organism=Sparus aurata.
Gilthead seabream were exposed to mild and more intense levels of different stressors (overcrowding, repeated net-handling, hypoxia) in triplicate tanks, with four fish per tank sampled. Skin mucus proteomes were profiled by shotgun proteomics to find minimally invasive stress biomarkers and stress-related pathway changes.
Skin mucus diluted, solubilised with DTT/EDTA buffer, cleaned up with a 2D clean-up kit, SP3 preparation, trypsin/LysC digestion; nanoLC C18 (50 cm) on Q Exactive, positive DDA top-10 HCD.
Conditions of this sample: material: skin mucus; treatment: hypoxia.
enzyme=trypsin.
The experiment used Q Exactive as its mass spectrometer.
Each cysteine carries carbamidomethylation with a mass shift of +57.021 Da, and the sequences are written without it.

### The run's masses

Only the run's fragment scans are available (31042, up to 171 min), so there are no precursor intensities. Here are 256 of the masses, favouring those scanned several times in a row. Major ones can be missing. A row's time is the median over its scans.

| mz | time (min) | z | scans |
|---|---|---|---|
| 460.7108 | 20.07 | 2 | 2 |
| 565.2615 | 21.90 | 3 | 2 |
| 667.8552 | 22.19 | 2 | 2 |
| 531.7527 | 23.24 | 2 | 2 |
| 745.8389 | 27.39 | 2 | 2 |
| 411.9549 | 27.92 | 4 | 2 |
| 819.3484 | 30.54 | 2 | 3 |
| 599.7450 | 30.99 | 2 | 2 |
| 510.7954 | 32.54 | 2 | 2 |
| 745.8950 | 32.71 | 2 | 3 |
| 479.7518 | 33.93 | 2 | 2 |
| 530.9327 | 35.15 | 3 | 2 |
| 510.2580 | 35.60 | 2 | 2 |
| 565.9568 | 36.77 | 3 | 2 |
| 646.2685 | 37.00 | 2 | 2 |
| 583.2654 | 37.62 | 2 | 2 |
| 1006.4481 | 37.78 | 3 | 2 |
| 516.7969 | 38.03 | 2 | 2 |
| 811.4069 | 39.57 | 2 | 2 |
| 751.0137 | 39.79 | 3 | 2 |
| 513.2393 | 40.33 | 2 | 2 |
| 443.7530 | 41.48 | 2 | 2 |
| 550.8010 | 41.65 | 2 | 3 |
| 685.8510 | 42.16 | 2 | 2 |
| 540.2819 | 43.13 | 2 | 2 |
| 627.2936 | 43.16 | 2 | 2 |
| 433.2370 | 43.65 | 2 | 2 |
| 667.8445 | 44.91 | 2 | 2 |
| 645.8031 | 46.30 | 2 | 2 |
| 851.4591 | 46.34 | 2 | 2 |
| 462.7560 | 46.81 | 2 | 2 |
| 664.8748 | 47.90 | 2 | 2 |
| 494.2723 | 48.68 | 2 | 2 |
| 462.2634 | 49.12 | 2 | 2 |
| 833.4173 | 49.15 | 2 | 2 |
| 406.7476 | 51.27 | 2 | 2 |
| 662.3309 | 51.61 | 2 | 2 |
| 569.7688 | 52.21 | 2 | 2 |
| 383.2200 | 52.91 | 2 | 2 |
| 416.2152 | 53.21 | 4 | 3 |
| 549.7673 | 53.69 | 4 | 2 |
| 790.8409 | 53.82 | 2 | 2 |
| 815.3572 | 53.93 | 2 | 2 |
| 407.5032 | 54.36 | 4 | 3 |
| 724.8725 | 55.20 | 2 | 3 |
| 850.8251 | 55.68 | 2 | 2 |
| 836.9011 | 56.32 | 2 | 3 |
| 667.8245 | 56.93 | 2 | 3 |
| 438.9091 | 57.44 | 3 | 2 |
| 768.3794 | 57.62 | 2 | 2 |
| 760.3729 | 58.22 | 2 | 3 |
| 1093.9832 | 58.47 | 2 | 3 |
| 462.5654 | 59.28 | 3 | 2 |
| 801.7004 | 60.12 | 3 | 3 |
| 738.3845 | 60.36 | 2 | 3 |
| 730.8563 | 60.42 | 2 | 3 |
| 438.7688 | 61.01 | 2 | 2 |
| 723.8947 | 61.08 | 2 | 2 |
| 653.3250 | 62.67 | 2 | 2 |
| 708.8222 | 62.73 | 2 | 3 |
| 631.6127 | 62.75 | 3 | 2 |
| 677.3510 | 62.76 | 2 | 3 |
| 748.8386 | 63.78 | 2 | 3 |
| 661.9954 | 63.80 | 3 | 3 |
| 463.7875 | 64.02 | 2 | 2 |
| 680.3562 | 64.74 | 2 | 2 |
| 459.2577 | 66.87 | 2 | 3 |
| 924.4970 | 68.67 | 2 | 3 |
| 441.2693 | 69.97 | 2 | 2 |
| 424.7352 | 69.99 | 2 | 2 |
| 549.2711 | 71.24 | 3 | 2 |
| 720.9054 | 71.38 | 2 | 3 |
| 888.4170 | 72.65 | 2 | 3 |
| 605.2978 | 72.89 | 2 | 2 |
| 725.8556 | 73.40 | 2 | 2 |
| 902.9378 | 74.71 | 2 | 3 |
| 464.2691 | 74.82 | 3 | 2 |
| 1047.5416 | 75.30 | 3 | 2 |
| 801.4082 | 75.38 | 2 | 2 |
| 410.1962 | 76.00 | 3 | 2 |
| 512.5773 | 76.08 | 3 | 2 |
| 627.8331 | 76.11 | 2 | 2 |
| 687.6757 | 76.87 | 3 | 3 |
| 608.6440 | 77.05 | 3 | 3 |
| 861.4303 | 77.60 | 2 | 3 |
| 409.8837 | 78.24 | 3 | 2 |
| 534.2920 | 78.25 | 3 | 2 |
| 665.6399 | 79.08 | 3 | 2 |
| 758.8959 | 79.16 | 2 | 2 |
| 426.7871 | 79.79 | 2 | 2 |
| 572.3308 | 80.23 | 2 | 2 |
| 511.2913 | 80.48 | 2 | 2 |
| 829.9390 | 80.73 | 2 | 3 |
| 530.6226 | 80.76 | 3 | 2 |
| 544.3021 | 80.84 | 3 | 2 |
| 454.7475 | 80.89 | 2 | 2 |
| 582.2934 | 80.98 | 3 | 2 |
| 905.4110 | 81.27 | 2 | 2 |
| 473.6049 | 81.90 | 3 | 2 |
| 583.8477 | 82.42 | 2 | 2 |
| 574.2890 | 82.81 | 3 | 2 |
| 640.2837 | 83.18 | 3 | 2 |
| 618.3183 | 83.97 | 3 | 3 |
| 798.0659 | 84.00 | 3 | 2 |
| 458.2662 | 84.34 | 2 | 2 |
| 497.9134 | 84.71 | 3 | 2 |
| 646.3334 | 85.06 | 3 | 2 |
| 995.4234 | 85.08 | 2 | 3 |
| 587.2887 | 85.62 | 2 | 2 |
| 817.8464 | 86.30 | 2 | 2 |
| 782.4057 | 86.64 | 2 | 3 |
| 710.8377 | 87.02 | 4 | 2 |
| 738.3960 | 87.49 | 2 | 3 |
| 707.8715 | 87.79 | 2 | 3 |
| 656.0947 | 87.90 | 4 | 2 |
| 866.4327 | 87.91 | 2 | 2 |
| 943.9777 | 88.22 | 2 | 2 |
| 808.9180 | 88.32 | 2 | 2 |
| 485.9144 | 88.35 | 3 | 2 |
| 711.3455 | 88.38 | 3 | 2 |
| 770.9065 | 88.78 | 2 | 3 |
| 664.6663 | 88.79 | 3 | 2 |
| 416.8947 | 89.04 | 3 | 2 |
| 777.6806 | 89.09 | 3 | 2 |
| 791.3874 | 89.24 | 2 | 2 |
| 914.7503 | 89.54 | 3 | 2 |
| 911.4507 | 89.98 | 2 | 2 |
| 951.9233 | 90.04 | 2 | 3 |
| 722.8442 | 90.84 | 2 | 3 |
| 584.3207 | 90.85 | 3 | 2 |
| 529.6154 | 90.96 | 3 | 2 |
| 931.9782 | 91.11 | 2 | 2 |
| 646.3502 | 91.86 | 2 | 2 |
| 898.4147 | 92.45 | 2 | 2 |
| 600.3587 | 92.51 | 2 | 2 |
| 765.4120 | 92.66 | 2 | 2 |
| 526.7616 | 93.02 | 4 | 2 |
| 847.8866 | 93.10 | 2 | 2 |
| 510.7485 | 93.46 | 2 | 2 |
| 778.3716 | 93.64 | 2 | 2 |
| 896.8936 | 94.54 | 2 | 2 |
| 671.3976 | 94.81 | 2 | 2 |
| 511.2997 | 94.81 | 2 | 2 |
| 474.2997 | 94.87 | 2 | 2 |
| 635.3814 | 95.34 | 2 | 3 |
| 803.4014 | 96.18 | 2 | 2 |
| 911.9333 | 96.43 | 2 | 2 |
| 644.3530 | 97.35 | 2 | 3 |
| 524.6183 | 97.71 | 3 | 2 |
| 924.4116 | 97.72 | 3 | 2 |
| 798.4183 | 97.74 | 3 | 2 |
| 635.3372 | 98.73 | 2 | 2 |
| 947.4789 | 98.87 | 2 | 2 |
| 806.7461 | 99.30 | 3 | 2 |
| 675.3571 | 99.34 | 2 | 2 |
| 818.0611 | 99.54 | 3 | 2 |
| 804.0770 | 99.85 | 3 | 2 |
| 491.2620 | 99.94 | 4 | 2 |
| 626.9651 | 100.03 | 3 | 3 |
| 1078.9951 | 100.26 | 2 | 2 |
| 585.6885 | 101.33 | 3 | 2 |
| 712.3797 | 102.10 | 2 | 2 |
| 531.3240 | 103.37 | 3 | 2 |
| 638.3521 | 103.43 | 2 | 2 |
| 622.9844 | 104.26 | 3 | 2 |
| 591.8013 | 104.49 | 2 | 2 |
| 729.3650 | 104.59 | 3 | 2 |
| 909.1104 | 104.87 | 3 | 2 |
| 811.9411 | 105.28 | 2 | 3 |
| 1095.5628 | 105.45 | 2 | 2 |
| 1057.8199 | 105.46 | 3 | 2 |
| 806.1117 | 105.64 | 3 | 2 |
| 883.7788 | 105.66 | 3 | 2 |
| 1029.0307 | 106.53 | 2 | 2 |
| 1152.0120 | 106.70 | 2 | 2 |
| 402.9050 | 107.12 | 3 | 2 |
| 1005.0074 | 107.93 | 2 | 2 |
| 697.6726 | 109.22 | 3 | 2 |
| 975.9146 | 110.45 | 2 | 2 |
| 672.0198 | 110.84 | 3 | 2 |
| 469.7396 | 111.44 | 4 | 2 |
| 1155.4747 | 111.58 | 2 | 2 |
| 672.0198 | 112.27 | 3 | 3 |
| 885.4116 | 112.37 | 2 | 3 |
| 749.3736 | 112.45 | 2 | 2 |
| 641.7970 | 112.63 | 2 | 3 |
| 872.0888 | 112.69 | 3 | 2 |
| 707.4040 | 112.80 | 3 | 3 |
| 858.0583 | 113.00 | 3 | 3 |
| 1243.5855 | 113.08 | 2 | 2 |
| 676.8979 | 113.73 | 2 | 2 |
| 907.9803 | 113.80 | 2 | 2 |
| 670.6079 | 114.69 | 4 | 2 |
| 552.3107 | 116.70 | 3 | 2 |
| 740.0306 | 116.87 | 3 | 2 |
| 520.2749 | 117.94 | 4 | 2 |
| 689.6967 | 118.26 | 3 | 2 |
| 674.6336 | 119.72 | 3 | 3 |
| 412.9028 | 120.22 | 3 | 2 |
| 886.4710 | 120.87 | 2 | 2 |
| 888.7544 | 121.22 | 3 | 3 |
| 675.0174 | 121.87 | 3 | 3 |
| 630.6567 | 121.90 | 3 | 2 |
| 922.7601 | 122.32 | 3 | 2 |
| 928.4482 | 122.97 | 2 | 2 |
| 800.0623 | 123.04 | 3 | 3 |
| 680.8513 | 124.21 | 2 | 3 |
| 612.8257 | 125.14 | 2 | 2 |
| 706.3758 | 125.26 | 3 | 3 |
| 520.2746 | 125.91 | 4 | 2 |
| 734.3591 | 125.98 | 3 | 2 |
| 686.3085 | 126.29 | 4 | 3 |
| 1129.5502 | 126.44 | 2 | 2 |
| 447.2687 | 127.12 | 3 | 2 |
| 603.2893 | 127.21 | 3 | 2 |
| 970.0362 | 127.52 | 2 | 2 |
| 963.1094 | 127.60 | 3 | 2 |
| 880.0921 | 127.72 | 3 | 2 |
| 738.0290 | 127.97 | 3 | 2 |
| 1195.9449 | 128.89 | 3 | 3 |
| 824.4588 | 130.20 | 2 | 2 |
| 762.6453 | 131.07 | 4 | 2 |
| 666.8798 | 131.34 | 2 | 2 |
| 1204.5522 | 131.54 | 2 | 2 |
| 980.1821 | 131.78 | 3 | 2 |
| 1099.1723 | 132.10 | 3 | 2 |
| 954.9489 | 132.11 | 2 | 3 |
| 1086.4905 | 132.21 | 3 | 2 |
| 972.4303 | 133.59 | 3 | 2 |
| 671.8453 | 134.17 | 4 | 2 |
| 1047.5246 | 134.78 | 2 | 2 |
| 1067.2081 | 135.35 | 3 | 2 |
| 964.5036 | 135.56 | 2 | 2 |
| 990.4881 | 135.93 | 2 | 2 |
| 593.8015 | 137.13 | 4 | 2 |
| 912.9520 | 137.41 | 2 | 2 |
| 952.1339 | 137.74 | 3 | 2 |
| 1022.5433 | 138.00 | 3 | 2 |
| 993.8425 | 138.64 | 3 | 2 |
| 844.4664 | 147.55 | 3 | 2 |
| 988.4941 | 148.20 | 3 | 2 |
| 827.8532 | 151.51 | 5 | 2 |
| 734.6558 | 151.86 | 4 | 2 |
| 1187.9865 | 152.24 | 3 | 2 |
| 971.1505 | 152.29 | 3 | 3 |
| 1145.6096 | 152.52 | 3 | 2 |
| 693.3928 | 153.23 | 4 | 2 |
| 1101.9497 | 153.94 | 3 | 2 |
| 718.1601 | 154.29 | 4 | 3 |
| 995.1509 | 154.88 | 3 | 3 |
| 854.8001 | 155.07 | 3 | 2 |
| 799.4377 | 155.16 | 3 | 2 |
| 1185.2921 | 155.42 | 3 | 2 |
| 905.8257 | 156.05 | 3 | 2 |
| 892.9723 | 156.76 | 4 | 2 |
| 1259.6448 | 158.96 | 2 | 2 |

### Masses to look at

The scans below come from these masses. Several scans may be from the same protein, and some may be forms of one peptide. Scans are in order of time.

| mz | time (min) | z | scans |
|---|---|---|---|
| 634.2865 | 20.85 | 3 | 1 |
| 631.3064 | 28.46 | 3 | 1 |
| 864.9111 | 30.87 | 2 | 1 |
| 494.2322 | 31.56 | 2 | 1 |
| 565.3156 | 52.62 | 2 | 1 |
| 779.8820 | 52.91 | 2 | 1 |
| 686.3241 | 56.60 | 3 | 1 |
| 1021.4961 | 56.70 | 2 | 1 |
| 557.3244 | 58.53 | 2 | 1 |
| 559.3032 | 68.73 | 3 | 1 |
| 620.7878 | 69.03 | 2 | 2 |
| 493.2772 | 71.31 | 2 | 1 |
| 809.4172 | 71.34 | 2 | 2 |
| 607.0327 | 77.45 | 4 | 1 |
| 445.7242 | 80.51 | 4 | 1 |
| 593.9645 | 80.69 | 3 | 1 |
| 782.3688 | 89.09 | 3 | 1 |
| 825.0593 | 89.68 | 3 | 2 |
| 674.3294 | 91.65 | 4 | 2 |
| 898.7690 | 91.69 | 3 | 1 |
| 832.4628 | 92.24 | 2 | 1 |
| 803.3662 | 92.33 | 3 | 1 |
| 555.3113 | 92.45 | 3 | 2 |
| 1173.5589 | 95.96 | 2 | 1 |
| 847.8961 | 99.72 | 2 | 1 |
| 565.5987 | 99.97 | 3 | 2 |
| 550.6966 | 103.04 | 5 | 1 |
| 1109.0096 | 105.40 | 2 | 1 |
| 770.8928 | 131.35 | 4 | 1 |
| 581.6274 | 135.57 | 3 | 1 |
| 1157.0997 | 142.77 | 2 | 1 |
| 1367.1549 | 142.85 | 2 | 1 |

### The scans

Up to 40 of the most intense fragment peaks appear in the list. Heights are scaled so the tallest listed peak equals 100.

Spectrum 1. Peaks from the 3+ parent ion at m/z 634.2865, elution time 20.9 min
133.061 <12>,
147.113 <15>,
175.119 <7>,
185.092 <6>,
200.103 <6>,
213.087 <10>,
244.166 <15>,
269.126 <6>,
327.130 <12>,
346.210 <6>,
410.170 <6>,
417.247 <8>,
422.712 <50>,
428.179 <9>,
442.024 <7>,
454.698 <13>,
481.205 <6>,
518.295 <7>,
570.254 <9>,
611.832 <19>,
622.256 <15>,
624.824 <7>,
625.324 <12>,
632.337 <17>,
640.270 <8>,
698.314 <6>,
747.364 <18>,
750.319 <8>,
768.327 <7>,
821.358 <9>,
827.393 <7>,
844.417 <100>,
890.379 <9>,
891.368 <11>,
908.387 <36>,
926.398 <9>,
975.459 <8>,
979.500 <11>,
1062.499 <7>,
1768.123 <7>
Peak labels:
  147.113 y1
  346.210 y3
  417.247 y4
  518.295 y5
  632.337 y6
  747.364 y7
  844.417 y8
  422.712 y8(2+)
  975.459 y9
  1062.499 y10
  640.270 b5
  768.327 b6
  926.398 b8
  827.393 y8-NH3
  269.126 b2-H2O
  622.256 b5-H2O
  750.319 b6-H2O
  821.358 b7-H2O
  908.387 b8-H2O
  454.698 b8-H2O(2+)
  185.092 int PD-CO
  200.103 int QA
  213.087 int PD
  327.130 int PDN
  428.179 int PDNT
  570.254 int PDNTAA
Potential peptides:
1. ER(cit)HTDQASMPDNTAAQK, probable

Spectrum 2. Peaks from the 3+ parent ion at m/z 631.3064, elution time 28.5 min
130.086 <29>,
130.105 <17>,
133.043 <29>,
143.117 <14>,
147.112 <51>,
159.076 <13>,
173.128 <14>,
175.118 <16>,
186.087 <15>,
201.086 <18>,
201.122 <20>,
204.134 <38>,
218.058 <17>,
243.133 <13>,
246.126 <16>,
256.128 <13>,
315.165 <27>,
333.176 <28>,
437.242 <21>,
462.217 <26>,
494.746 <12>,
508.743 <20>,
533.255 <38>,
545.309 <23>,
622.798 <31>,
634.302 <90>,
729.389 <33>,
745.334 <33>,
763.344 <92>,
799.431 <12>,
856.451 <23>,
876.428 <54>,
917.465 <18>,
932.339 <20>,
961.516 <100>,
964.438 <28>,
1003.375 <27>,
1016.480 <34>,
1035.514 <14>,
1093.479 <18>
Peak labels:
  147.112 y1
  204.134 y2
  333.176 y3
  462.217 y4
  533.255 y5
  634.302 y6
  763.344 y7
  876.428 y8
  1093.479 y10
  799.431 b7
  856.451 b8
  1016.480 b9
  508.743 b9(2+)
  130.086 y1-NH3
  315.165 y3-H2O
  745.334 y7-H2O
  201.086 int AE
  218.058 int GC
  243.133 int LE
  133.043 imm(C(cam))
Potential peptides:
1. KKVEQDAGCLETAEEGK, confident

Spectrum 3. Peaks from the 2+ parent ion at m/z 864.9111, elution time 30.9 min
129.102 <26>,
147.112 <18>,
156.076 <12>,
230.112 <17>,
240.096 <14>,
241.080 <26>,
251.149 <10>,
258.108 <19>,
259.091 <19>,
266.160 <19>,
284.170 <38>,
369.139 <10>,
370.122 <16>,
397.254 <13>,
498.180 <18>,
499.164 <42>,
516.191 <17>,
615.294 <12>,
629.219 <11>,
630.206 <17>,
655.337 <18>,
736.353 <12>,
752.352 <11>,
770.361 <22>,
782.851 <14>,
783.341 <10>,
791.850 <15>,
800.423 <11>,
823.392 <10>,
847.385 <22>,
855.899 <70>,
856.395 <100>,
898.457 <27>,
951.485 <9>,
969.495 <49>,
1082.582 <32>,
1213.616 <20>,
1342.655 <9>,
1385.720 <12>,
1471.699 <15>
Peak labels:
  147.112 y1
  284.170 y2
  397.254 y3
  655.337 y5
  770.361 y6
  898.457 y7
  969.495 y8
  1082.582 y9
  1213.616 y10
  1342.655 y11
  1471.699 y12
  736.353 y12(2+)
  258.108 b2
  516.191 b4
  791.850 b13(2+)
  129.102 y1-H2O
  266.160 y2-H2O
  752.352 y6-H2O
  951.485 y8-H2O
  240.096 b2-H2O
  241.080 b2-NH3
  369.139 b3-H2O
  370.122 b3-NH3
  498.180 b4-H2O
  499.164 b4-NH3
  629.219 b5-H2O
  630.206 b5-NH3
  782.851 b13-H2O(2+)
  783.341 b13-NH3(2+)
  230.112 a2
  855.899 precursor-H2O(2+)
  856.395 precursor-NH3(2+)
  251.149 int LH
  259.091 int EE
Potential peptides:
1. QEEEMLAKDEELHK, confident

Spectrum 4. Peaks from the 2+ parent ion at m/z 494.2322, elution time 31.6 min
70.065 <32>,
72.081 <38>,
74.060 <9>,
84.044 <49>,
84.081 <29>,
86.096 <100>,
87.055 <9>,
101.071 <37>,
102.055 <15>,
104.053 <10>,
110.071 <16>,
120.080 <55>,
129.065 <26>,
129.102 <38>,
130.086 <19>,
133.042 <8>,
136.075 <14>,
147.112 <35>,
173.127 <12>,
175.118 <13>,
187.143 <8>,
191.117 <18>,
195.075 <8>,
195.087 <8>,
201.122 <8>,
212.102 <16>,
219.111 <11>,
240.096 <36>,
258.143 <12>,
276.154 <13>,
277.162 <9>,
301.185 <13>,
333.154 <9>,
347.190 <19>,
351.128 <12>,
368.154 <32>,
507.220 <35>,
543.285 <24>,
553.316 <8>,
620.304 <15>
Peak labels:
  147.112 y1
  276.154 y2
  347.190 y3
  507.220 y4
  620.304 y5
  240.096 b2
  368.154 b3
  129.102 y1-H2O
  130.086 y1-NH3
  258.143 y2-H2O
  351.128 b3-NH3
  84.044 a1
  212.102 a2
  84.081 imm(K-NH3)
  86.096 imm(L/I)
  101.071 imm(Q)
  102.055 imm(E)
  133.042 imm(C(cam))
Potential peptides:
1. (pyro)-QQQLCAEK, confident

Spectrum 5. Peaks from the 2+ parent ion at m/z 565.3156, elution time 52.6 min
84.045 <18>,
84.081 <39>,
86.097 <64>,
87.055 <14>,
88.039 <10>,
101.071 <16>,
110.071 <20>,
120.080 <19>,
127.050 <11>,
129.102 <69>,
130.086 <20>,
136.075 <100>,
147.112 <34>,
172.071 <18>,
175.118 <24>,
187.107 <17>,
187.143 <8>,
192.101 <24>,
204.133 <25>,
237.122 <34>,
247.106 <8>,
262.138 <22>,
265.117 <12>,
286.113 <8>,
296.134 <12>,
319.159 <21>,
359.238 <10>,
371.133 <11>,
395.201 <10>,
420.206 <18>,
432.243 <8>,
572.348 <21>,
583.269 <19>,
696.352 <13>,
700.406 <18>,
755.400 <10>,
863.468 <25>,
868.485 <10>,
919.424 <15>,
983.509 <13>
Peak labels:
  147.112 y1
  262.138 y2
  432.243 y4
  755.400 b7
  868.485 b8
  983.509 b9
  129.102 y1-H2O
  130.086 y1-NH3
  88.039 a1
  187.107 a2
  84.081 imm(K-NH3)
  86.097 imm(L/I)
Potential peptides:
1. DVDRIVGLDK, probable

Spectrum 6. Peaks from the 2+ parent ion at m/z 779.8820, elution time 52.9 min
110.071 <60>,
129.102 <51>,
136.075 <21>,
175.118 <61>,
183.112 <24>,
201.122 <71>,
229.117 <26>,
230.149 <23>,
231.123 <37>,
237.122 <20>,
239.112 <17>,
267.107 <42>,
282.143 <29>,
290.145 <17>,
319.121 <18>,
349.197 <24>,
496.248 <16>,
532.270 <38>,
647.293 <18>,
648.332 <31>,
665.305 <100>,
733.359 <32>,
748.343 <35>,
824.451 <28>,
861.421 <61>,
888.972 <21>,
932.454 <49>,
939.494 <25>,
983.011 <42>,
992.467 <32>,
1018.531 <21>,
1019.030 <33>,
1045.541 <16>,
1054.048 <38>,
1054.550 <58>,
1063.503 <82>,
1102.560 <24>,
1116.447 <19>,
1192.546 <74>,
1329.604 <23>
Peak labels:
  175.118 y1
  290.145 y2
  532.270 y4
  647.293 y5
  748.343 y6
  861.421 y7
  992.467 y8
  1063.503 y9
  1192.546 y10
  1329.604 y11
  665.305 y11(2+)
  230.149 b2
  496.248 b4
  349.197 b3-H2O
  201.122 int DL-CO
  229.117 int DL
  239.112 int HE-CO
  267.107 int HE
  110.071 imm(H)
Potential peptides:
1. TKHEAMITDLEDR, confident

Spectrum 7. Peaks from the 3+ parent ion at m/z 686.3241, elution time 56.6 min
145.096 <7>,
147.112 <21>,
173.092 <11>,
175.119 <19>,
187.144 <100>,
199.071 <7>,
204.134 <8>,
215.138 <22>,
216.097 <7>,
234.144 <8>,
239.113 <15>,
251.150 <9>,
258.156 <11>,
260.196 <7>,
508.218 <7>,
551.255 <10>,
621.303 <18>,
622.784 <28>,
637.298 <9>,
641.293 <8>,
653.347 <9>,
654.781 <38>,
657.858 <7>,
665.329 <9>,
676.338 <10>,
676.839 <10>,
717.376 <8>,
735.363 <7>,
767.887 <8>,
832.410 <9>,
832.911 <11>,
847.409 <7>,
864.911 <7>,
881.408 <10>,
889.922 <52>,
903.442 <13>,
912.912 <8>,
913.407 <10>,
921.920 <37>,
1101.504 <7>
Peak labels:
  175.119 y1
  508.218 y4
  621.303 y5
  735.363 y12(2+)
  921.920 y15(2+)
  215.138 b2
  258.156 y2-CH4SO
  889.922 y15-CH4SO(2+)
  912.912 y15-H2O(2+)
  913.407 y15-NH3(2+)
  187.144 a2
Potential peptides:
1. TLDEEARVHEQQLGEM(ox)R, probable

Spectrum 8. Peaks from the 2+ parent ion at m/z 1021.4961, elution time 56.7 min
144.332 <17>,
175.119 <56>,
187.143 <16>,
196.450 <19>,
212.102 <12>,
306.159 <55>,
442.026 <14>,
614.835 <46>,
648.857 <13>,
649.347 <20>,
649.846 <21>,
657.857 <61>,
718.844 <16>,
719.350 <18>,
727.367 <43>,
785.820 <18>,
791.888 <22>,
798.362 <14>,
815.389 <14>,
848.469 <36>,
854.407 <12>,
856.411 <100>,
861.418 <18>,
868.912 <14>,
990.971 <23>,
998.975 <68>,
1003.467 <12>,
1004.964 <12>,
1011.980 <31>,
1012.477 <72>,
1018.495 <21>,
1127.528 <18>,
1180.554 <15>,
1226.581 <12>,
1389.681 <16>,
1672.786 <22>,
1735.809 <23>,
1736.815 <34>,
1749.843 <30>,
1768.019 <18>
Peak labels:
  175.119 y1
  306.159 y2
  861.418 y7
  1127.528 y9
  1226.581 y10
  727.367 y12(2+)
  791.888 y13(2+)
  856.411 y14(2+)
  815.389 b7
  1180.554 b10
  718.844 b12(2+)
  1735.809 b15
  798.362 b7-NH3
  187.143 a2
  1011.980 precursor-H2O(2+)
  1012.477 precursor-NH3(2+)
  719.350 b12(2+) 13C
  1736.815 b15 13C
Potential peptides:
1. TLDEEARVHEQQLGEMR isolated at M+1, confident

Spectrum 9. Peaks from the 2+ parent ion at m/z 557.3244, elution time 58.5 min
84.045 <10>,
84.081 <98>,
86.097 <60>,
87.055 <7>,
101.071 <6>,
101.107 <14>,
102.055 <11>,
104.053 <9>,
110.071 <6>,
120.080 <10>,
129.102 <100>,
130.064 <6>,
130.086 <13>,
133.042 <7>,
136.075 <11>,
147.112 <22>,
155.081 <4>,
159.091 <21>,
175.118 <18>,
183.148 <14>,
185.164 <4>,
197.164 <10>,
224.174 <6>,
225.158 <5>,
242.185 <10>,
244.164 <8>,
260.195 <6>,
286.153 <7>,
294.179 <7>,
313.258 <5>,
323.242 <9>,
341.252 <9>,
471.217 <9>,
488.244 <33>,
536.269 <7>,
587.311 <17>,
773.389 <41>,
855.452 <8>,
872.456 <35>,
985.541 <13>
Peak labels:
  175.118 y1
  488.244 y4
  587.311 y5
  773.389 y6
  872.456 y7
  985.541 y8
  242.185 b2
  341.252 b3
  471.217 y4-NH3
  224.174 b2-H2O
  225.158 b2-NH3
  323.242 b3-H2O
  101.107 a1
  313.258 a3
  286.153 int VW
  84.045 imm(E-H2O)
  84.081 imm(K-NH3)
  86.097 imm(L/I)
  102.055 imm(E)
  159.091 imm(W)
Potential peptides:
1. KLVWVPSER, confident

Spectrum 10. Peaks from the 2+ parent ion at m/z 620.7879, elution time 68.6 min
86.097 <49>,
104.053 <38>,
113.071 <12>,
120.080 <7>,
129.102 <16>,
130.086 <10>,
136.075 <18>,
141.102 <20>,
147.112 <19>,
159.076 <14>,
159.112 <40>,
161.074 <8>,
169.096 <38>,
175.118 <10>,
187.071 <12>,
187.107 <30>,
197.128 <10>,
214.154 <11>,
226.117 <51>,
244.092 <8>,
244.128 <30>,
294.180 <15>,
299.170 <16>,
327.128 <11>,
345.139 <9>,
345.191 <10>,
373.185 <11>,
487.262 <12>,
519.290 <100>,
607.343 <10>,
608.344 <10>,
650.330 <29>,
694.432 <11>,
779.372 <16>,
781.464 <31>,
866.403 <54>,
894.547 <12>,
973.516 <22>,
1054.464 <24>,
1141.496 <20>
Peak labels:
  147.112 y1
  294.180 y2
  519.290 y5
  650.330 y6
  779.372 y7
  866.403 y8
  1054.464 y10
  1141.496 y11
  187.107 b2
  244.128 b3
  129.102 y1-H2O
  130.086 y1-NH3
  169.096 b2-H2O
  226.117 b3-H2O
  159.112 a2
  373.185 int PGAF
  104.053 imm(M)
  120.080 imm(F)
Potential peptides:
1. VSGMSEMPGAFK, confident
Further peaks fit a co-eluting peptide: DAGTISGLHVLR (2+), giving y1 175.118, b2 187.071, b3 244.092, b4 345.139, y6 694.432, y7 781.464, y8 894.547

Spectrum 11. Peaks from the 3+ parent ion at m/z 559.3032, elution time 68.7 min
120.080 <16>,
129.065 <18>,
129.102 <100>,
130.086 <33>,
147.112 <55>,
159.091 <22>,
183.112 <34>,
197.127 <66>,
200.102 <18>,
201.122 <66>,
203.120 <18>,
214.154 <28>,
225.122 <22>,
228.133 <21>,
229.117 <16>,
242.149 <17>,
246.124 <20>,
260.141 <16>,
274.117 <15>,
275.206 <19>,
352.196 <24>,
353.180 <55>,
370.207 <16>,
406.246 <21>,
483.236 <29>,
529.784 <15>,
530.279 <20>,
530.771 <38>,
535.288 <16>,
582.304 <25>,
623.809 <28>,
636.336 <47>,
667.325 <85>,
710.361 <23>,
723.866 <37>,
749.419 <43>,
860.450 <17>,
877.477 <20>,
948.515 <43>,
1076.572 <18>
Peak labels:
  147.112 y1
  275.206 y2
  406.246 y3
  535.288 y4
  636.336 y5
  749.419 y6
  877.477 y7
  948.515 y8
  1076.572 y9
  242.149 b2
  370.207 b3
  129.102 y1-H2O
  130.086 y1-NH3
  860.450 y7-NH3
  529.784 y9-H2O(2+)
  530.279 y9-NH3(2+)
  225.122 b2-NH3
  352.196 b3-H2O
  353.180 b3-NH3
  483.236 b4-H2O
  582.304 b5-H2O
  710.361 b6-H2O
  214.154 a2
  200.102 int QA
  228.133 int VQ
  260.141 int MK
Potential peptides:
1. QLQMVQAQLTEMKK, confident

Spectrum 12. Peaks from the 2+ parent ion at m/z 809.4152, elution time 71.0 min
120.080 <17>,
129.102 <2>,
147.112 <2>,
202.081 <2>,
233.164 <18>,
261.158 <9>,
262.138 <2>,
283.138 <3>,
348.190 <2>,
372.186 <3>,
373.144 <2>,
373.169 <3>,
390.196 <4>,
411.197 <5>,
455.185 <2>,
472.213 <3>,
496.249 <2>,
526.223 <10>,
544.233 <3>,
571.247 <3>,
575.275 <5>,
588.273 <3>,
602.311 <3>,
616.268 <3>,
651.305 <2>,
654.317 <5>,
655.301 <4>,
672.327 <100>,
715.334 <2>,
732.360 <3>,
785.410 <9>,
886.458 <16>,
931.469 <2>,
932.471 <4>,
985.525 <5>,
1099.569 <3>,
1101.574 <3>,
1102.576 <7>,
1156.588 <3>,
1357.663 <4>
Peak labels:
  147.112 y1
  262.138 y2
  390.196 y3
  575.275 y5
  672.327 y6
  785.410 y7
  886.458 y8
  985.525 y9
  1099.569 y10
  1156.588 y11
  1357.663 y13
  261.158 b2
  348.190 b3
  732.360 b7
  129.102 y1-H2O
  372.186 y3-H2O
  373.169 y3-NH3
  654.317 y6-H2O
  655.301 y6-NH3
  616.268 b6-NH3
  715.334 b7-NH3
  233.164 a2
  202.081 int SN
  283.138 int PGQ
  373.144 int SNGN
  411.197 int PGQQ
  526.223 int PGQQD
  120.080 imm(F)
Potential peptides:
1. FLSNGNVTIPGQQDK, confident

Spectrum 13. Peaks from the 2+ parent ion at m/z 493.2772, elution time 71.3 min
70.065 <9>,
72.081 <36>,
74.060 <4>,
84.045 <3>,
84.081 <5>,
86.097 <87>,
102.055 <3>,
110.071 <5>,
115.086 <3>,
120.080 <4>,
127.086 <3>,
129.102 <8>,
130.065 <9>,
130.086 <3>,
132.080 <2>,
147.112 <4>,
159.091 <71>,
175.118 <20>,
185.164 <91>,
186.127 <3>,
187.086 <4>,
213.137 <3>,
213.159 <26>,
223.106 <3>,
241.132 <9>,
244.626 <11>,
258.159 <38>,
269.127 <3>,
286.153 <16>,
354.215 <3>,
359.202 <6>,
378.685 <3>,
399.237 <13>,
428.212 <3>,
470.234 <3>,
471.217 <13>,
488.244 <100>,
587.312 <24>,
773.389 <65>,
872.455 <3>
Compared with scan 9, this peptide measures about 128.09 Da lighter. The peaks in common include scan 9's y1, y4, y5, y6 and y7. Moved by the same mass: scan 9's b3 to 213.159 (b2 here).
Peak labels:
  175.118 y1
  488.244 y4
  244.626 y4(2+)
  587.312 y5
  773.389 y6
  872.455 y7
  213.159 b2
  399.237 b3
  470.234 y4-H2O
  471.217 y4-NH3
  378.685 y6-NH3(2+)
  185.164 a2
  258.159 int VW-CO
  286.153 int VW
  70.065 imm(P)
  72.081 imm(V)
  84.045 imm(E-H2O)
  86.097 imm(L/I)
  102.055 imm(E)
  159.091 imm(W)
Potential peptides:
1. LVWVPSER, confident

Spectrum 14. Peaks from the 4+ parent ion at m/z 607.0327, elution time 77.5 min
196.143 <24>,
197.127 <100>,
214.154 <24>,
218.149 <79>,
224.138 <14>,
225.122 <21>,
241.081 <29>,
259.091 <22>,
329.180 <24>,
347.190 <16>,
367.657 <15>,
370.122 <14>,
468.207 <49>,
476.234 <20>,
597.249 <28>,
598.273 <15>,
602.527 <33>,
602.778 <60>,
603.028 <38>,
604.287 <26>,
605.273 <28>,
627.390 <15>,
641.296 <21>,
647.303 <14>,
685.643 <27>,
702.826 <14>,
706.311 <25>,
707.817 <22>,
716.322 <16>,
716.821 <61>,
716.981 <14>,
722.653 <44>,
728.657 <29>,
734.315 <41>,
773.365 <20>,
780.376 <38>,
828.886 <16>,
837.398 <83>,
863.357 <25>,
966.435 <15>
Peak labels:
  218.149 y2
  347.190 y3
  476.234 y4
  605.273 y5
  734.315 y6
  863.357 y7
  780.376 y13(2+)
  837.398 y14(2+)
  604.287 y15(3+)
  647.303 y16(3+)
  685.643 y17(3+)
  728.657 y18(3+)
  329.180 y3-H2O
  828.886 y14-NH3(2+)
  224.138 b2-H2O
  225.122 b2-NH3
  468.207 b4-H2O
  597.249 b5-H2O
  716.821 b12-NH3(2+)
  773.365 b13-NH3(2+)
  966.435 b16-H2O(2+)
  214.154 a2
  602.527 precursor-H2O(4+)
  602.778 precursor-NH3(4+)
  241.081 int EE-H2O
  259.091 int EE
  603.028 precursor-NH3(4+) 13C
Potential peptides:
1. QLEDEHNGLREQLEEEEEAK, confident

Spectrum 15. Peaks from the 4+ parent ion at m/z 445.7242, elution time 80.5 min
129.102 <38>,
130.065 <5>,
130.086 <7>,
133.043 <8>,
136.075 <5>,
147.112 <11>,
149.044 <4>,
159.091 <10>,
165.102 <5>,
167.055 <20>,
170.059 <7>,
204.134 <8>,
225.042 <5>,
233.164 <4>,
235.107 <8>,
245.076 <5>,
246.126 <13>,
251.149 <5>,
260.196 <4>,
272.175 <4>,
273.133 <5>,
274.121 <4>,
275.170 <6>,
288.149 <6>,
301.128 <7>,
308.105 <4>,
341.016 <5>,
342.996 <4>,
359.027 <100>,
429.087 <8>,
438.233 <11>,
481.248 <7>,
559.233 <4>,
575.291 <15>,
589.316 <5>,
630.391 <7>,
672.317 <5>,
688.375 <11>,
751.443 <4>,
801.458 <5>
Peak labels:
  147.112 y1
  204.134 y2
  275.170 y3
  438.233 y4
  575.291 y5
  288.149 y5(2+)
  688.375 y6
  801.458 y7
  481.248 y8(2+)
  672.317 b6
  129.102 y1-H2O
  130.086 y1-NH3
  133.043 imm(C(cam))
  136.075 imm(Y)
Potential peptides:
1. LKDEADFCIIHYAGK, confident

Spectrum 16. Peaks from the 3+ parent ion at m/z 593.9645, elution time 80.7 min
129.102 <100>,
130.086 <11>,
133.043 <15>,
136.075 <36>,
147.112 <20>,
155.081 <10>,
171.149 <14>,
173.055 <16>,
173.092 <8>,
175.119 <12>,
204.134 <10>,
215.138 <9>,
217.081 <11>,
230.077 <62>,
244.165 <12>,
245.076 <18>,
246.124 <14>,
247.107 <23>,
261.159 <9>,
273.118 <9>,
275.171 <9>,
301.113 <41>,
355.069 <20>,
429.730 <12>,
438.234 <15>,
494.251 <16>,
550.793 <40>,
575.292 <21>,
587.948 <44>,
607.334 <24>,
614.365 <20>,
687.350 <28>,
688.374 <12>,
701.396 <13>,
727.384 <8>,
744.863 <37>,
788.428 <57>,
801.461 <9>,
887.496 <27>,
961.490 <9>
The same neutral mass as scan 15, at another charge and at about the same time. The peaks in common include that scan's y1, y2, y3, y4, y5, y6 and y7.
Peak labels:
  147.112 y1
  204.134 y2
  275.171 y3
  438.234 y4
  575.292 y5
  688.374 y6
  801.461 y7
  961.490 y8
  129.102 y1-H2O
  130.086 y1-NH3
  133.043 imm(C(cam))
  136.075 imm(Y)
Potential peptides:
1. LKDEADFCIIHYAGK, confident

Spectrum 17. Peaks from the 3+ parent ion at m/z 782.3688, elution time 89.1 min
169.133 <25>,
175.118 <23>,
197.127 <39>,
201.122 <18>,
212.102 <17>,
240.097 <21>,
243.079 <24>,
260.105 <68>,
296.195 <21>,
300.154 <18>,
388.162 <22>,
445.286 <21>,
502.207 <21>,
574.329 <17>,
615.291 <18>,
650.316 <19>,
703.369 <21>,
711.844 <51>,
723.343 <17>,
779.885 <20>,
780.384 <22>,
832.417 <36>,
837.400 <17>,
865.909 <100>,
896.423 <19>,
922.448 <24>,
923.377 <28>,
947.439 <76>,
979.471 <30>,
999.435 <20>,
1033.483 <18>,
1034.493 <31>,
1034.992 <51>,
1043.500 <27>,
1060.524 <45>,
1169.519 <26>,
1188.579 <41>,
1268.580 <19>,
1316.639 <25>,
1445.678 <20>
Peak labels:
  1060.524 y9
  1188.579 y10
  1316.639 y11
  1445.678 y12
  723.343 y12(2+)
  779.885 y13(2+)
  837.400 y14(2+)
  865.909 y15(2+)
  922.448 y16(2+)
  979.471 y17(2+)
  1043.500 y18(2+)
  260.105 b2
  388.162 b3
  502.207 b4
  615.291 b5
  1034.493 y18-H2O(2+)
  1034.992 y18-NH3(2+)
  243.079 b2-NH3
  1268.580 b11-NH3
  780.384 y13(2+) 13C
Potential peptides:
1. MQQNIGDLEQQLDEEEAARQ, possible

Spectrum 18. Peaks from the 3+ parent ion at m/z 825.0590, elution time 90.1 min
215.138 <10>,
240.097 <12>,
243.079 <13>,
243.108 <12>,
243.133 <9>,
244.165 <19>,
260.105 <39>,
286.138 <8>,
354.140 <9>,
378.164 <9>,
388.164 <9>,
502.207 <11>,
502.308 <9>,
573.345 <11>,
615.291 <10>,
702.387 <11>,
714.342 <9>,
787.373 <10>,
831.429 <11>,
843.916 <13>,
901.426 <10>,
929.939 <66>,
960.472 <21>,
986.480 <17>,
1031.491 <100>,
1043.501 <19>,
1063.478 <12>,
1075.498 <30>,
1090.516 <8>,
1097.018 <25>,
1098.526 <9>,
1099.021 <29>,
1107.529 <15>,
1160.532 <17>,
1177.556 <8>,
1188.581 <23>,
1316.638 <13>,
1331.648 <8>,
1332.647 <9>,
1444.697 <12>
Peak labels:
  502.308 y4
  573.345 y5
  702.387 y6
  831.429 y7
  960.472 y8
  1075.498 y9
  1188.581 y10
  1316.638 y11
  1444.697 y12
  787.373 y13(2+)
  843.916 y14(2+)
  901.426 y15(2+)
  929.939 y16(2+)
  986.480 y17(2+)
  1043.501 y18(2+)
  1107.529 y19(2+)
  260.105 b2
  388.164 b3
  502.207 b4
  615.291 b5
  714.342 y12-NH3(2+)
  1098.526 y19-H2O(2+)
  1099.021 y19-NH3(2+)
  243.079 b2-NH3
  215.138 int LE-CO
  243.108 int QN
  243.133 int LE
  286.138 int IGD
Potential peptides:
1. MQQNIGDLEQQLDEEEAARQK, confident

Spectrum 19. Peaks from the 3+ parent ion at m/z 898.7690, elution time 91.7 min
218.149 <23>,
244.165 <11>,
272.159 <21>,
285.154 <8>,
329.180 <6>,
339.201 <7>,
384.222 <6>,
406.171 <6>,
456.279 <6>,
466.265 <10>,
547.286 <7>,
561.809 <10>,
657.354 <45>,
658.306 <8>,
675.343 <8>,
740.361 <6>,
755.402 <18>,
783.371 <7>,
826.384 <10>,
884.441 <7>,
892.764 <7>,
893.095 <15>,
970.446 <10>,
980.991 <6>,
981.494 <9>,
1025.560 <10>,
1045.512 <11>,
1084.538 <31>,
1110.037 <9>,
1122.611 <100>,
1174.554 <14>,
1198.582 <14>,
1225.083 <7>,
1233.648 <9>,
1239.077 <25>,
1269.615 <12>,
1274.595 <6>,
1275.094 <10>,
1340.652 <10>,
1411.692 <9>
Peak labels:
  218.149 y2
  970.446 y16(2+)
  755.402 b6
  884.441 b7
  980.991 b16(2+)
  1045.512 b17(2+)
  1110.037 b18(2+)
  1174.554 b19(2+)
  1239.077 b20(2+)
  1274.595 b21(2+)
  329.180 y3-H2O
  892.764 precursor-H2O(3+)
  893.095 precursor-NH3(3+)
  285.154 int NGL
  981.494 b16(2+) 13C
  1275.094 b21(2+) 13C
Potential peptides:
1. LRQLEDEHNGLREQLEEEEEAK, probable

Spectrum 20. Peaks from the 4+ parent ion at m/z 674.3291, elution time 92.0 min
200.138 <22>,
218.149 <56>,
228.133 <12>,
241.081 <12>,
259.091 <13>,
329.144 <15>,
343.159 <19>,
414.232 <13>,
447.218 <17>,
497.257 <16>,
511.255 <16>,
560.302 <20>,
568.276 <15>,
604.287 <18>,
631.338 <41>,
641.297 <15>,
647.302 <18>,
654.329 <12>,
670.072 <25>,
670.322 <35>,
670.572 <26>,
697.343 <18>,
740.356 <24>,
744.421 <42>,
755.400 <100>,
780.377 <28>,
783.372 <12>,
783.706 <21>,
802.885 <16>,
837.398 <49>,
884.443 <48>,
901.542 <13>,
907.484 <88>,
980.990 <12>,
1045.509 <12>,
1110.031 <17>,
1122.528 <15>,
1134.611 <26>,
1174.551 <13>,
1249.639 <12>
The same neutral mass as scan 19, in a different charge state and at about the same time. Shared peaks include that scan's b6, b7, b16(2+), b17(2+), b18(2+), b19(2+) and y2.
Peak labels:
  218.149 y2
  780.377 y13(2+)
  837.398 y14(2+)
  604.287 y15(3+)
  647.302 y16(3+)
  755.400 b6
  884.443 b7
  511.255 b8(2+)
  568.276 b9(2+)
  980.990 b16(2+)
  654.329 b16(3+)
  1045.509 b17(2+)
  697.343 b17(3+)
  1110.031 b18(2+)
  740.356 b18(3+)
  1174.551 b19(2+)
  783.372 b19(3+)
  200.138 y2-H2O
  670.072 precursor-NH3(4+)
  241.081 int EE-H2O
  259.091 int EE
  670.322 precursor-NH3(4+) 13C
  670.572 precursor-NH3(4+) 13C2
  783.706 b19(3+) 13C
Potential peptides:
1. LRQLEDEHNGLREQLEEEEEAK, probable

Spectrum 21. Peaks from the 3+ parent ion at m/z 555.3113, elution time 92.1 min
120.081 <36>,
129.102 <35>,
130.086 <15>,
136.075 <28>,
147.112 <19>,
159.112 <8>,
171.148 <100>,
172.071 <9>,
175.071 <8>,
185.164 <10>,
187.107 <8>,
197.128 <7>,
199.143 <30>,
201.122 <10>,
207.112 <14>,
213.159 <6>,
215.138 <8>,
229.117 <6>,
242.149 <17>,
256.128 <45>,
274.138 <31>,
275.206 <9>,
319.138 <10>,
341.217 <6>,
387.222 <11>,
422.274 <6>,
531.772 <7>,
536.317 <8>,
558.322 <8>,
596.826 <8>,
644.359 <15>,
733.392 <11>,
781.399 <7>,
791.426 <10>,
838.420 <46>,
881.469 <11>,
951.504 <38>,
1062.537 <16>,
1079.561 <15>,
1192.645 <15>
Peak labels:
  147.112 y1
  275.206 y2
  422.274 y3
  536.317 y4
  781.399 y6
  838.420 y7
  951.504 y8
  1079.561 y9
  1192.645 y10
  596.826 y10(2+)
  733.392 y13(2+)
  199.143 b2
  129.102 y1-H2O
  130.086 y1-NH3
  1062.537 y9-NH3
  531.772 y9-NH3(2+)
  171.148 a2
  159.112 int VS-CO
  172.071 int GN
  175.071 int SS
  185.164 int VL-CO
  187.107 int VS
  213.159 int VL
  242.149 int LQ
  256.128 int VSS-H2O
  274.138 int VSS
  341.217 int VLQ
  387.222 int SSVL
  120.081 imm(F)
Potential peptides:
1. VVSSVLQLGNMNFKK, confident

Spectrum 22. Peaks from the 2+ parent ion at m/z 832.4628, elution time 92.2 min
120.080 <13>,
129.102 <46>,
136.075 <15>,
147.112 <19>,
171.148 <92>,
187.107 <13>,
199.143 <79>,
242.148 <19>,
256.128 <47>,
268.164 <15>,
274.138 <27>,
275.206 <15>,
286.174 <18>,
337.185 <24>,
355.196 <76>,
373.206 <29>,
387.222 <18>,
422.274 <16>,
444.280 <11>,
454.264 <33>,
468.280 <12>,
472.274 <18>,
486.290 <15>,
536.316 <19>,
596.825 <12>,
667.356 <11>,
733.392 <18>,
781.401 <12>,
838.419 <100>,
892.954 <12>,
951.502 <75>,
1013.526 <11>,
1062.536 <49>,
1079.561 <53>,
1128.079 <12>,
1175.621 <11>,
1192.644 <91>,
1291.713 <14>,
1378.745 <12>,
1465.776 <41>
Same neutral mass as scan 21, at another charge and at about the same time. The peaks in common include that scan's y4, y6, y7, y8, y9, y10, y10(2+) and y13(2+).
Peak labels:
  147.112 y1
  275.206 y2
  422.274 y3
  536.316 y4
  667.356 y5
  781.401 y6
  838.419 y7
  951.502 y8
  1079.561 y9
  1192.644 y10
  596.825 y10(2+)
  1291.713 y11
  1378.745 y12
  1465.776 y13
  733.392 y13(2+)
  199.143 b2
  286.174 b3
  373.206 b4
  472.274 b5
  129.102 y1-H2O
  1062.536 y9-NH3
  1175.621 y10-NH3
  268.164 b3-H2O
  355.196 b4-H2O
  454.264 b5-H2O
  171.148 a2
  444.280 a5
  187.107 int VS
  242.148 int LQ
  256.128 int VSS-H2O
  274.138 int VSS
  387.222 int SSVL
  120.080 imm(F)
Potential peptides:
1. VVSSVLQLGNMNFKK, confident

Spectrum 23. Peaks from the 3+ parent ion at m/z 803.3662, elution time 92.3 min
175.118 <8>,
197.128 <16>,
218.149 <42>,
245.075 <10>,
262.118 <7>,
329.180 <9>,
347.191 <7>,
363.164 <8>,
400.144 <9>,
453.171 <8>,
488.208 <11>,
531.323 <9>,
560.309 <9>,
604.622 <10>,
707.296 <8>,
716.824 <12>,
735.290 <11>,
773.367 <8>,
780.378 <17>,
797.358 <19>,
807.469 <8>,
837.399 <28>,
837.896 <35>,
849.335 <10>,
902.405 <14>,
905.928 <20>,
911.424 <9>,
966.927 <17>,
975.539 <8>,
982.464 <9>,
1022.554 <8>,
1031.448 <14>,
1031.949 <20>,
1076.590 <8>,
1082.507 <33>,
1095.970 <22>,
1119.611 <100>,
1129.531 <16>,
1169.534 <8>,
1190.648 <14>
Relative to scan 14, the neutral mass is about 17.02 Da lighter. Shared peaks include that scan's y2, y3, y13(2+) and y14(2+).
Peak labels:
  218.149 y2
  347.191 y3
  780.378 y13(2+)
  837.399 y14(2+)
  905.928 y15(2+)
  735.290 b6
  849.335 b7
  716.824 b12(2+)
  773.367 b13(2+)
  902.405 b15(2+)
  966.927 b16(2+)
  1031.448 b17(2+)
  1095.970 b18(2+)
  329.180 y3-H2O
  197.128 a2
  707.296 a6
  797.358 precursor-H2O(3+)
  245.075 int ED
  837.896 y14(2+) 13C
  1031.949 b17(2+) 13C
Potential peptides:
1. (pyro)-QLEDEHNGLREQLEEEEEAK, confident

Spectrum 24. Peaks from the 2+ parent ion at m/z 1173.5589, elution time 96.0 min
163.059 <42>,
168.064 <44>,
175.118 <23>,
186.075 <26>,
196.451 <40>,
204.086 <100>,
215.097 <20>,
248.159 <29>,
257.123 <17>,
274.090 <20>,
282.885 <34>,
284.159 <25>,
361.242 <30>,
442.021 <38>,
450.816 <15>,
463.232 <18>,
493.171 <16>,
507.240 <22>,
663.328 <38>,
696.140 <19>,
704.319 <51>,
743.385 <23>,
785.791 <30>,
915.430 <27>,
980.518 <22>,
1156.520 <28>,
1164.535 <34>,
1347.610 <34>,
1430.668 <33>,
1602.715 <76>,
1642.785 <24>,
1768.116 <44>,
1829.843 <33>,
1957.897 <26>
Peak labels:
  175.118 y1
  704.319 y6
  1430.668 y12
  1602.715 y14
  1829.843 y16
  1957.897 y17
  743.385 b6
  915.430 b8
  1164.535 precursor-NH3(2+)
Potential peptides:
1. KMQQNIGDLEQQLDEEEAAR isolated at M+1, probable

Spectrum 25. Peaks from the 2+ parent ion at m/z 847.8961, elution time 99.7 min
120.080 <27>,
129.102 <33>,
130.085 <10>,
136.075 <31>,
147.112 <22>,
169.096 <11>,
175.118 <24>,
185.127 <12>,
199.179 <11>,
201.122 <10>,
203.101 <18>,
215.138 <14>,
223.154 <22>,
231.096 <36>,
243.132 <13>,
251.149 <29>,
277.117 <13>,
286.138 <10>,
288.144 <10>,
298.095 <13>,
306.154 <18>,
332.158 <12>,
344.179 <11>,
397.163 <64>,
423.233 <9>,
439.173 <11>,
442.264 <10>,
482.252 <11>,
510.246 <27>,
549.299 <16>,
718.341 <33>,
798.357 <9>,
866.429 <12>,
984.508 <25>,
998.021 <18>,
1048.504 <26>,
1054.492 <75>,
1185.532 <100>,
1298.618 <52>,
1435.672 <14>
Peak labels:
  175.118 y1
  423.233 y3
  866.429 y7
  1054.492 y9
  1185.532 y10
  1298.618 y11
  1435.672 y12
  718.341 y12(2+)
  798.357 y13(2+)
  397.163 b3
  510.246 b4
  482.252 a4
  201.122 int VT
  203.101 int TE-CO
  223.154 int HL-CO
  231.096 int TE
  251.149 int HL
  277.117 int EF
  298.095 int CH
  120.080 imm(F)
Potential peptides:
1. VCHLMGMNVTEFTR, confident

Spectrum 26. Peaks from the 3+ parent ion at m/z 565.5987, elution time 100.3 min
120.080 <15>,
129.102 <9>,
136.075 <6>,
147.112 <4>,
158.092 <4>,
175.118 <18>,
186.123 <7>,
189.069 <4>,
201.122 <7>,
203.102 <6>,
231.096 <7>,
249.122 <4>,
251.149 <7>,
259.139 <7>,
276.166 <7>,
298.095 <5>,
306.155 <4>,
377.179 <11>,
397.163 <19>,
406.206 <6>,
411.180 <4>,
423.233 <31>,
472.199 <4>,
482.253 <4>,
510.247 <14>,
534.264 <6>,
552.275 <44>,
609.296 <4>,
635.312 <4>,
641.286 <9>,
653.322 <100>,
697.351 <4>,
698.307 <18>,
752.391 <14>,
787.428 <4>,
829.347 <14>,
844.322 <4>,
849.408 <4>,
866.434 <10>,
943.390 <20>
Same neutral mass as scan 25, in a different charge state. Recurring here: scan 25's b3, b4, y1, y3 and y7.
Peak labels:
  175.118 y1
  276.166 y2
  423.233 y3
  552.275 y4
  653.322 y5
  752.391 y6
  866.434 y7
  397.163 b3
  510.247 b4
  641.286 b5
  698.307 b6
  829.347 b7
  943.390 b8
  472.199 b8(2+)
  158.092 y1-NH3
  259.139 y2-NH3
  406.206 y3-NH3
  534.264 y4-H2O
  635.312 y5-H2O
  849.408 y7-NH3
  482.253 a4
  189.069 int MG
  201.122 int VT
  203.102 int TE-CO
  231.096 int TE
  249.122 int FT
  251.149 int HL
  298.095 int CH
  411.180 int CHL
  120.080 imm(F)
Potential peptides:
1. VCHLMGMNVTEFTR, confident

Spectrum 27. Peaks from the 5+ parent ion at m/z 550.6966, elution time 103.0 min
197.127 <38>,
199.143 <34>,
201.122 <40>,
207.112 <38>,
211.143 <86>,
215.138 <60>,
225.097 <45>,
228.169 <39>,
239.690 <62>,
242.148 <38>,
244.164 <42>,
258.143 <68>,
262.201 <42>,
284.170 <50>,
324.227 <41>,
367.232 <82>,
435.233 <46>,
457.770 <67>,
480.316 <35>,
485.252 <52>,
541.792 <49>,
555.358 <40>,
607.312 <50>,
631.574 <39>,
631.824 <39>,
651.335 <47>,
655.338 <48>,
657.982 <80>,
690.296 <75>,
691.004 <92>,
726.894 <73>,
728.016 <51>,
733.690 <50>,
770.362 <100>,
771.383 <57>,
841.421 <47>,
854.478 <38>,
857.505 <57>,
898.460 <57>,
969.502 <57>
Against scan 3, this peptide measures about 1020.64 Da heavier. Recurring here: scan 3's y2, y5, y6, y7 and y8.
Peak labels:
  284.170 y2
  655.338 y5
  770.362 y6
  898.460 y7
  969.502 y8
  485.252 y8(2+)
  541.792 y9(2+)
  607.312 y10(2+)
  657.982 y16(3+)
  691.004 y17(3+)
  733.690 y18(3+)
  771.383 y19(3+)
  228.169 b2
  211.143 b2-NH3
  242.148 int LQ
  324.227 int PLL
Potential peptides:
1. VKPLLQVSRQEEEMLAKDEELHK, confident

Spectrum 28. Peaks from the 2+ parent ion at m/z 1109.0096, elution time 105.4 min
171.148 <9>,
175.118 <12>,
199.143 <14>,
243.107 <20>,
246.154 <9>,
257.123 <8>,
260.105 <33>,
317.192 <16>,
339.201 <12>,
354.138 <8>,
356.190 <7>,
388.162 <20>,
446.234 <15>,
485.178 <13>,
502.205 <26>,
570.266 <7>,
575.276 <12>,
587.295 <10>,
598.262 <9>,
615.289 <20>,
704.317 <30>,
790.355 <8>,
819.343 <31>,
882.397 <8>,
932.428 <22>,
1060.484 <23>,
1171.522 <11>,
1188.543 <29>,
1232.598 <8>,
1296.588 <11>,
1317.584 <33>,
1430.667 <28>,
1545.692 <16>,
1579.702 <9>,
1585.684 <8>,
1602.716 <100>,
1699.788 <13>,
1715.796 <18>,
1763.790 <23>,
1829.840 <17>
Against scan 18, this peptide measures about 256.15 Da lighter. Recurring here: that scan's b2, b3, b4 and b5. Shifted by that mass: that scan's y4 to 246.154 (y2 here), y5 to 317.192 (y3 here), y6 to 446.234 (y4 here), y7 to 575.276 (y5 here), y8 to 704.317 (y6 here).
Peak labels:
  175.118 y1
  246.154 y2
  317.192 y3
  446.234 y4
  575.276 y5
  704.317 y6
  819.343 y7
  932.428 y8
  1060.484 y9
  1188.543 y10
  1317.584 y11
  1430.667 y12
  1545.692 y13
  1602.716 y14
  1715.796 y15
  1829.840 y16
  260.105 b2
  388.162 b3
  502.205 b4
  615.289 b5
  1171.522 y10-NH3
  1585.684 y14-NH3
  485.178 b4-NH3
  598.262 b5-NH3
  587.295 a5
  243.107 int QN
  257.123 int QQ
  356.190 int QNI
Potential peptides:
1. MQQNIGDLEQQLDEEEAAR, confident

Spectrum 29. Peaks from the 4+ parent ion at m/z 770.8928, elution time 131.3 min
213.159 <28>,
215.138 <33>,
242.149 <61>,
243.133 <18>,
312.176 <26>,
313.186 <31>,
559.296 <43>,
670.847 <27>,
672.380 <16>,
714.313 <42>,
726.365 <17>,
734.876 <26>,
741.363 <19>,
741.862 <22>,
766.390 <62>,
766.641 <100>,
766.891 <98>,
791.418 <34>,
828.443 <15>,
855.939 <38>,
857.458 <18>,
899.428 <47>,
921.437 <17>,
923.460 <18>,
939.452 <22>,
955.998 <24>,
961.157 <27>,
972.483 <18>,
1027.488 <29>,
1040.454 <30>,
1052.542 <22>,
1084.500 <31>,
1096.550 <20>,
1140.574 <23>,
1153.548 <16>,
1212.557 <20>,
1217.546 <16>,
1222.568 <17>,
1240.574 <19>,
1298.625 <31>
Peak labels:
  312.176 y2
  714.313 y6
  899.428 y8
  1027.488 y9
  1140.574 y10
  670.847 y12(2+)
  734.876 y13(2+)
  791.418 y14(2+)
  855.939 y15(2+)
  955.998 y17(2+)
  923.460 y24(3+)
  961.157 y25(3+)
  313.186 b3
  726.365 y13-NH3(2+)
  1040.454 b9-NH3
  1153.548 b10-NH3
  1240.574 b11-NH3
  741.363 b13-H2O(2+)
  741.862 b13-NH3(2+)
  766.390 precursor-H2O(4+)
  766.641 precursor-NH3(4+)
  215.138 int LE-CO
  242.149 int LQ
  243.133 int LE
  766.891 precursor-NH3(4+) 13C
Potential peptides:
1. QALESERNELSIELQSLLQGKGESEHR, probable

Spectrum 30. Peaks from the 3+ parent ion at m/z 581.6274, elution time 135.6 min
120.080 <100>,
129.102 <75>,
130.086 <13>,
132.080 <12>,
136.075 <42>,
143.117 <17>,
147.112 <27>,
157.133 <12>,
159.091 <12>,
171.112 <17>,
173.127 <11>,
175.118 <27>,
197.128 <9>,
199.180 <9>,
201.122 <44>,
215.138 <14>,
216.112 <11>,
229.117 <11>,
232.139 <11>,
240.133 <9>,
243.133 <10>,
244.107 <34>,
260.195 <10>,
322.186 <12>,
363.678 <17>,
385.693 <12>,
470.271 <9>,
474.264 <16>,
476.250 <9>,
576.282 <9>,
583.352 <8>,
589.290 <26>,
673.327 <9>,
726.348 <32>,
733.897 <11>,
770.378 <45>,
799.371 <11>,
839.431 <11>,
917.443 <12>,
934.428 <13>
Peak labels:
  175.118 y1
  232.139 y2
  474.264 y4
  589.290 y5
  726.348 y6
  363.678 y6(2+)
  839.431 y7
  799.371 y13-NH3(2+)
  240.133 b2-NH3
  120.080 b2-H2O(2+)
Potential peptides:
1. KQELEEFLHDLEGR, probable

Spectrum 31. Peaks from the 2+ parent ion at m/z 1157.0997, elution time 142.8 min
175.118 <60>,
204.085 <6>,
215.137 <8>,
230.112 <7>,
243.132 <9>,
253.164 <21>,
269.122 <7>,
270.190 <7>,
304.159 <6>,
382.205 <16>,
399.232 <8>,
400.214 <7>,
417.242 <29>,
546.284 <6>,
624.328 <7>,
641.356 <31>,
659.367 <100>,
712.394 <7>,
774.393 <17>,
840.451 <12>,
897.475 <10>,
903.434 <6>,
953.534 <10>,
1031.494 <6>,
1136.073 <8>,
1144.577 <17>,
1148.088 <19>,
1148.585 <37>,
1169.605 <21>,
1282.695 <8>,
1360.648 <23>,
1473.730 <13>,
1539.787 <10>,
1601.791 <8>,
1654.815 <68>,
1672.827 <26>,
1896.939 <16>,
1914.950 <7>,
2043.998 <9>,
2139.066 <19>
Peak labels:
  175.118 y1
  304.159 y2
  417.242 y3
  546.284 y4
  659.367 y5
  774.393 y6
  903.434 y7
  1031.494 y8
  1144.577 y9
  1360.648 y11
  1473.730 y12
  1601.791 y13
  1672.827 y14
  1914.950 y16
  2043.998 y17
  270.190 b2
  399.232 b3
  641.356 b5
  712.394 b6
  840.451 b7
  953.534 b8
  1169.605 b10
  1282.695 b11
  1539.787 b13
  1654.815 b14
  1896.939 b16
  2139.066 b18
  400.214 y3-NH3
  253.164 b2-NH3
  382.205 b3-NH3
  624.328 b5-NH3
  1148.088 precursor-H2O(2+)
  1148.585 precursor-NH3(2+)
  215.137 int EL-CO
  243.132 int EL
Potential peptides:
1. IRELEAQLSELQEDLELER, confident

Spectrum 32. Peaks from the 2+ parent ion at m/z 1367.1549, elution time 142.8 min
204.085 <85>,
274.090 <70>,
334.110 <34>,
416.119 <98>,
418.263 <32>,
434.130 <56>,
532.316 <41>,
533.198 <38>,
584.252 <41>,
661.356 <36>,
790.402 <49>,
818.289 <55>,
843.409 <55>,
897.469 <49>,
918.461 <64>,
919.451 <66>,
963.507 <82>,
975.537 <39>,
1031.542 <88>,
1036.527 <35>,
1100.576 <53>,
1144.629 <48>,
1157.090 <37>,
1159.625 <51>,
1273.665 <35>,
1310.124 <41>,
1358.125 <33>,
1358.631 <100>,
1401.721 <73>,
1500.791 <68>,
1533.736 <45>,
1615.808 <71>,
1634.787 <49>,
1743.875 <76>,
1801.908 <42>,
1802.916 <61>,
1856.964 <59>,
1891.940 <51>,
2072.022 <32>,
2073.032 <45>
Peak labels:
  532.316 y4
  661.356 y5
  790.402 y6
  918.461 y7
  1031.542 y8
  1144.629 y9
  1273.665 y10
  1401.721 y11
  1500.791 y12
  1615.808 y13
  1743.875 y14
  1856.964 y15
  1036.527 y17(2+)
  434.130 b4
  533.198 b5
  416.119 b4-H2O
  1358.631 precursor-NH3(2+)
Potential peptides:
1. DCSAVESQLQDVQELLQEETRQK, confident
Further peaks fit a co-eluting peptide: YVWASHVGGTFTNITPEEIDVLTGK (2+), giving y4 418.263, b7 843.409, y10 1100.576, b14 1533.736, b15 1634.787, y18 1891.940

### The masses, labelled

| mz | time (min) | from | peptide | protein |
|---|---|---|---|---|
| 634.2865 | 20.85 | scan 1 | ER(cit)HTDQASMPDNTAAQK | MYH9 |
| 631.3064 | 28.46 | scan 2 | KKVEQDAGCLETAEEGK | MYH9 |
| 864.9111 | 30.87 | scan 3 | QEEEMLAKDEELHK | MYH9 |
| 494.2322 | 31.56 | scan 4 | (pyro)-QQQLCAEK | MYH9 |
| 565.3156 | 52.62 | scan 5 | DVDRIVGLDK | a variant or close relative of MYH9 |
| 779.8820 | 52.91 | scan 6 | TKHEAMITDLEDR | MYH9 |
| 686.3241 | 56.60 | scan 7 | TLDEEARVHEQQLGEM(ox)R | MYH9 |
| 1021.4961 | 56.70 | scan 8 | TLDEEARVHEQQLGEMR isolated at M+1 | MYH9 |
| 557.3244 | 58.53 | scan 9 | KLVWVPSER | MYH9 |
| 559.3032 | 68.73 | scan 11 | QLQMVQAQLTEMKK | MYH9 |
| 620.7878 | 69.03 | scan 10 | VSGMSEMPGAFK | MYH9 |
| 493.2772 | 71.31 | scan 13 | LVWVPSER | MYH9 |
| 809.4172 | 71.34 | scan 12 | FLSNGNVTIPGQQDK | MYH9 |
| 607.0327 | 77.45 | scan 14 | QLEDEHNGLREQLEEEEEAK | MYH9 |
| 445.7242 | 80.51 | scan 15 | LKDEADFCIIHYAGK | MYH9 |
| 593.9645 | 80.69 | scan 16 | LKDEADFCIIHYAGK | MYH9 |
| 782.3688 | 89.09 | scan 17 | MQQNIGDLEQQLDEEEAARQ (only a guess) | MYH9, if the peptide is right |
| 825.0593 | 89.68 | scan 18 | MQQNIGDLEQQLDEEEAARQK | MYH9 |
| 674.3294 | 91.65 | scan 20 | LRQLEDEHNGLREQLEEEEEAK | MYH9 |
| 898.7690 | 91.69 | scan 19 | LRQLEDEHNGLREQLEEEEEAK | MYH9 |
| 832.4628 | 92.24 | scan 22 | VVSSVLQLGNMNFKK | MYH9 |
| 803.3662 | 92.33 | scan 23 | (pyro)-QLEDEHNGLREQLEEEEEAK | MYH9 |
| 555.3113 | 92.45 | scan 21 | VVSSVLQLGNMNFKK | MYH9 |
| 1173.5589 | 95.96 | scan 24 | KMQQNIGDLEQQLDEEEAAR isolated at M+1 | MYH9 |
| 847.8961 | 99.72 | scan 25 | VCHLMGMNVTEFTR | MYH9 |
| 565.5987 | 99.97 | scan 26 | VCHLMGMNVTEFTR | MYH9 |
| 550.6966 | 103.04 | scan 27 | VKPLLQVSRQEEEMLAKDEELHK | MYH9 |
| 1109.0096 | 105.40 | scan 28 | MQQNIGDLEQQLDEEEAAR | MYH9 |
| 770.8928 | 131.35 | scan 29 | QALESERNELSIELQSLLQGKGESEHR | MYH9 |
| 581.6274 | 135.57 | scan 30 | KQELEEFLHDLEGR | MYH9 |
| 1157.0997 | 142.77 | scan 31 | IRELEAQLSELQEDLELER | MYH9 |
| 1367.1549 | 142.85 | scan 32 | DCSAVESQLQDVQELLQEETRQK | MYH9 |

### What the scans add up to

- Scans 1, 2, 3, 4, 5, 6, 7, 8, 9, 10, 11, 12, 13, 14, 15, 16, 18, 19, 20, 21, 22, 23, 24, 25, 26, 27, 28, 29, 30, 31 and 32: 25 peptides of Myosin-9 (MYH9, A0A671YF98) or of its close relatives. Scan 17 may belong here too.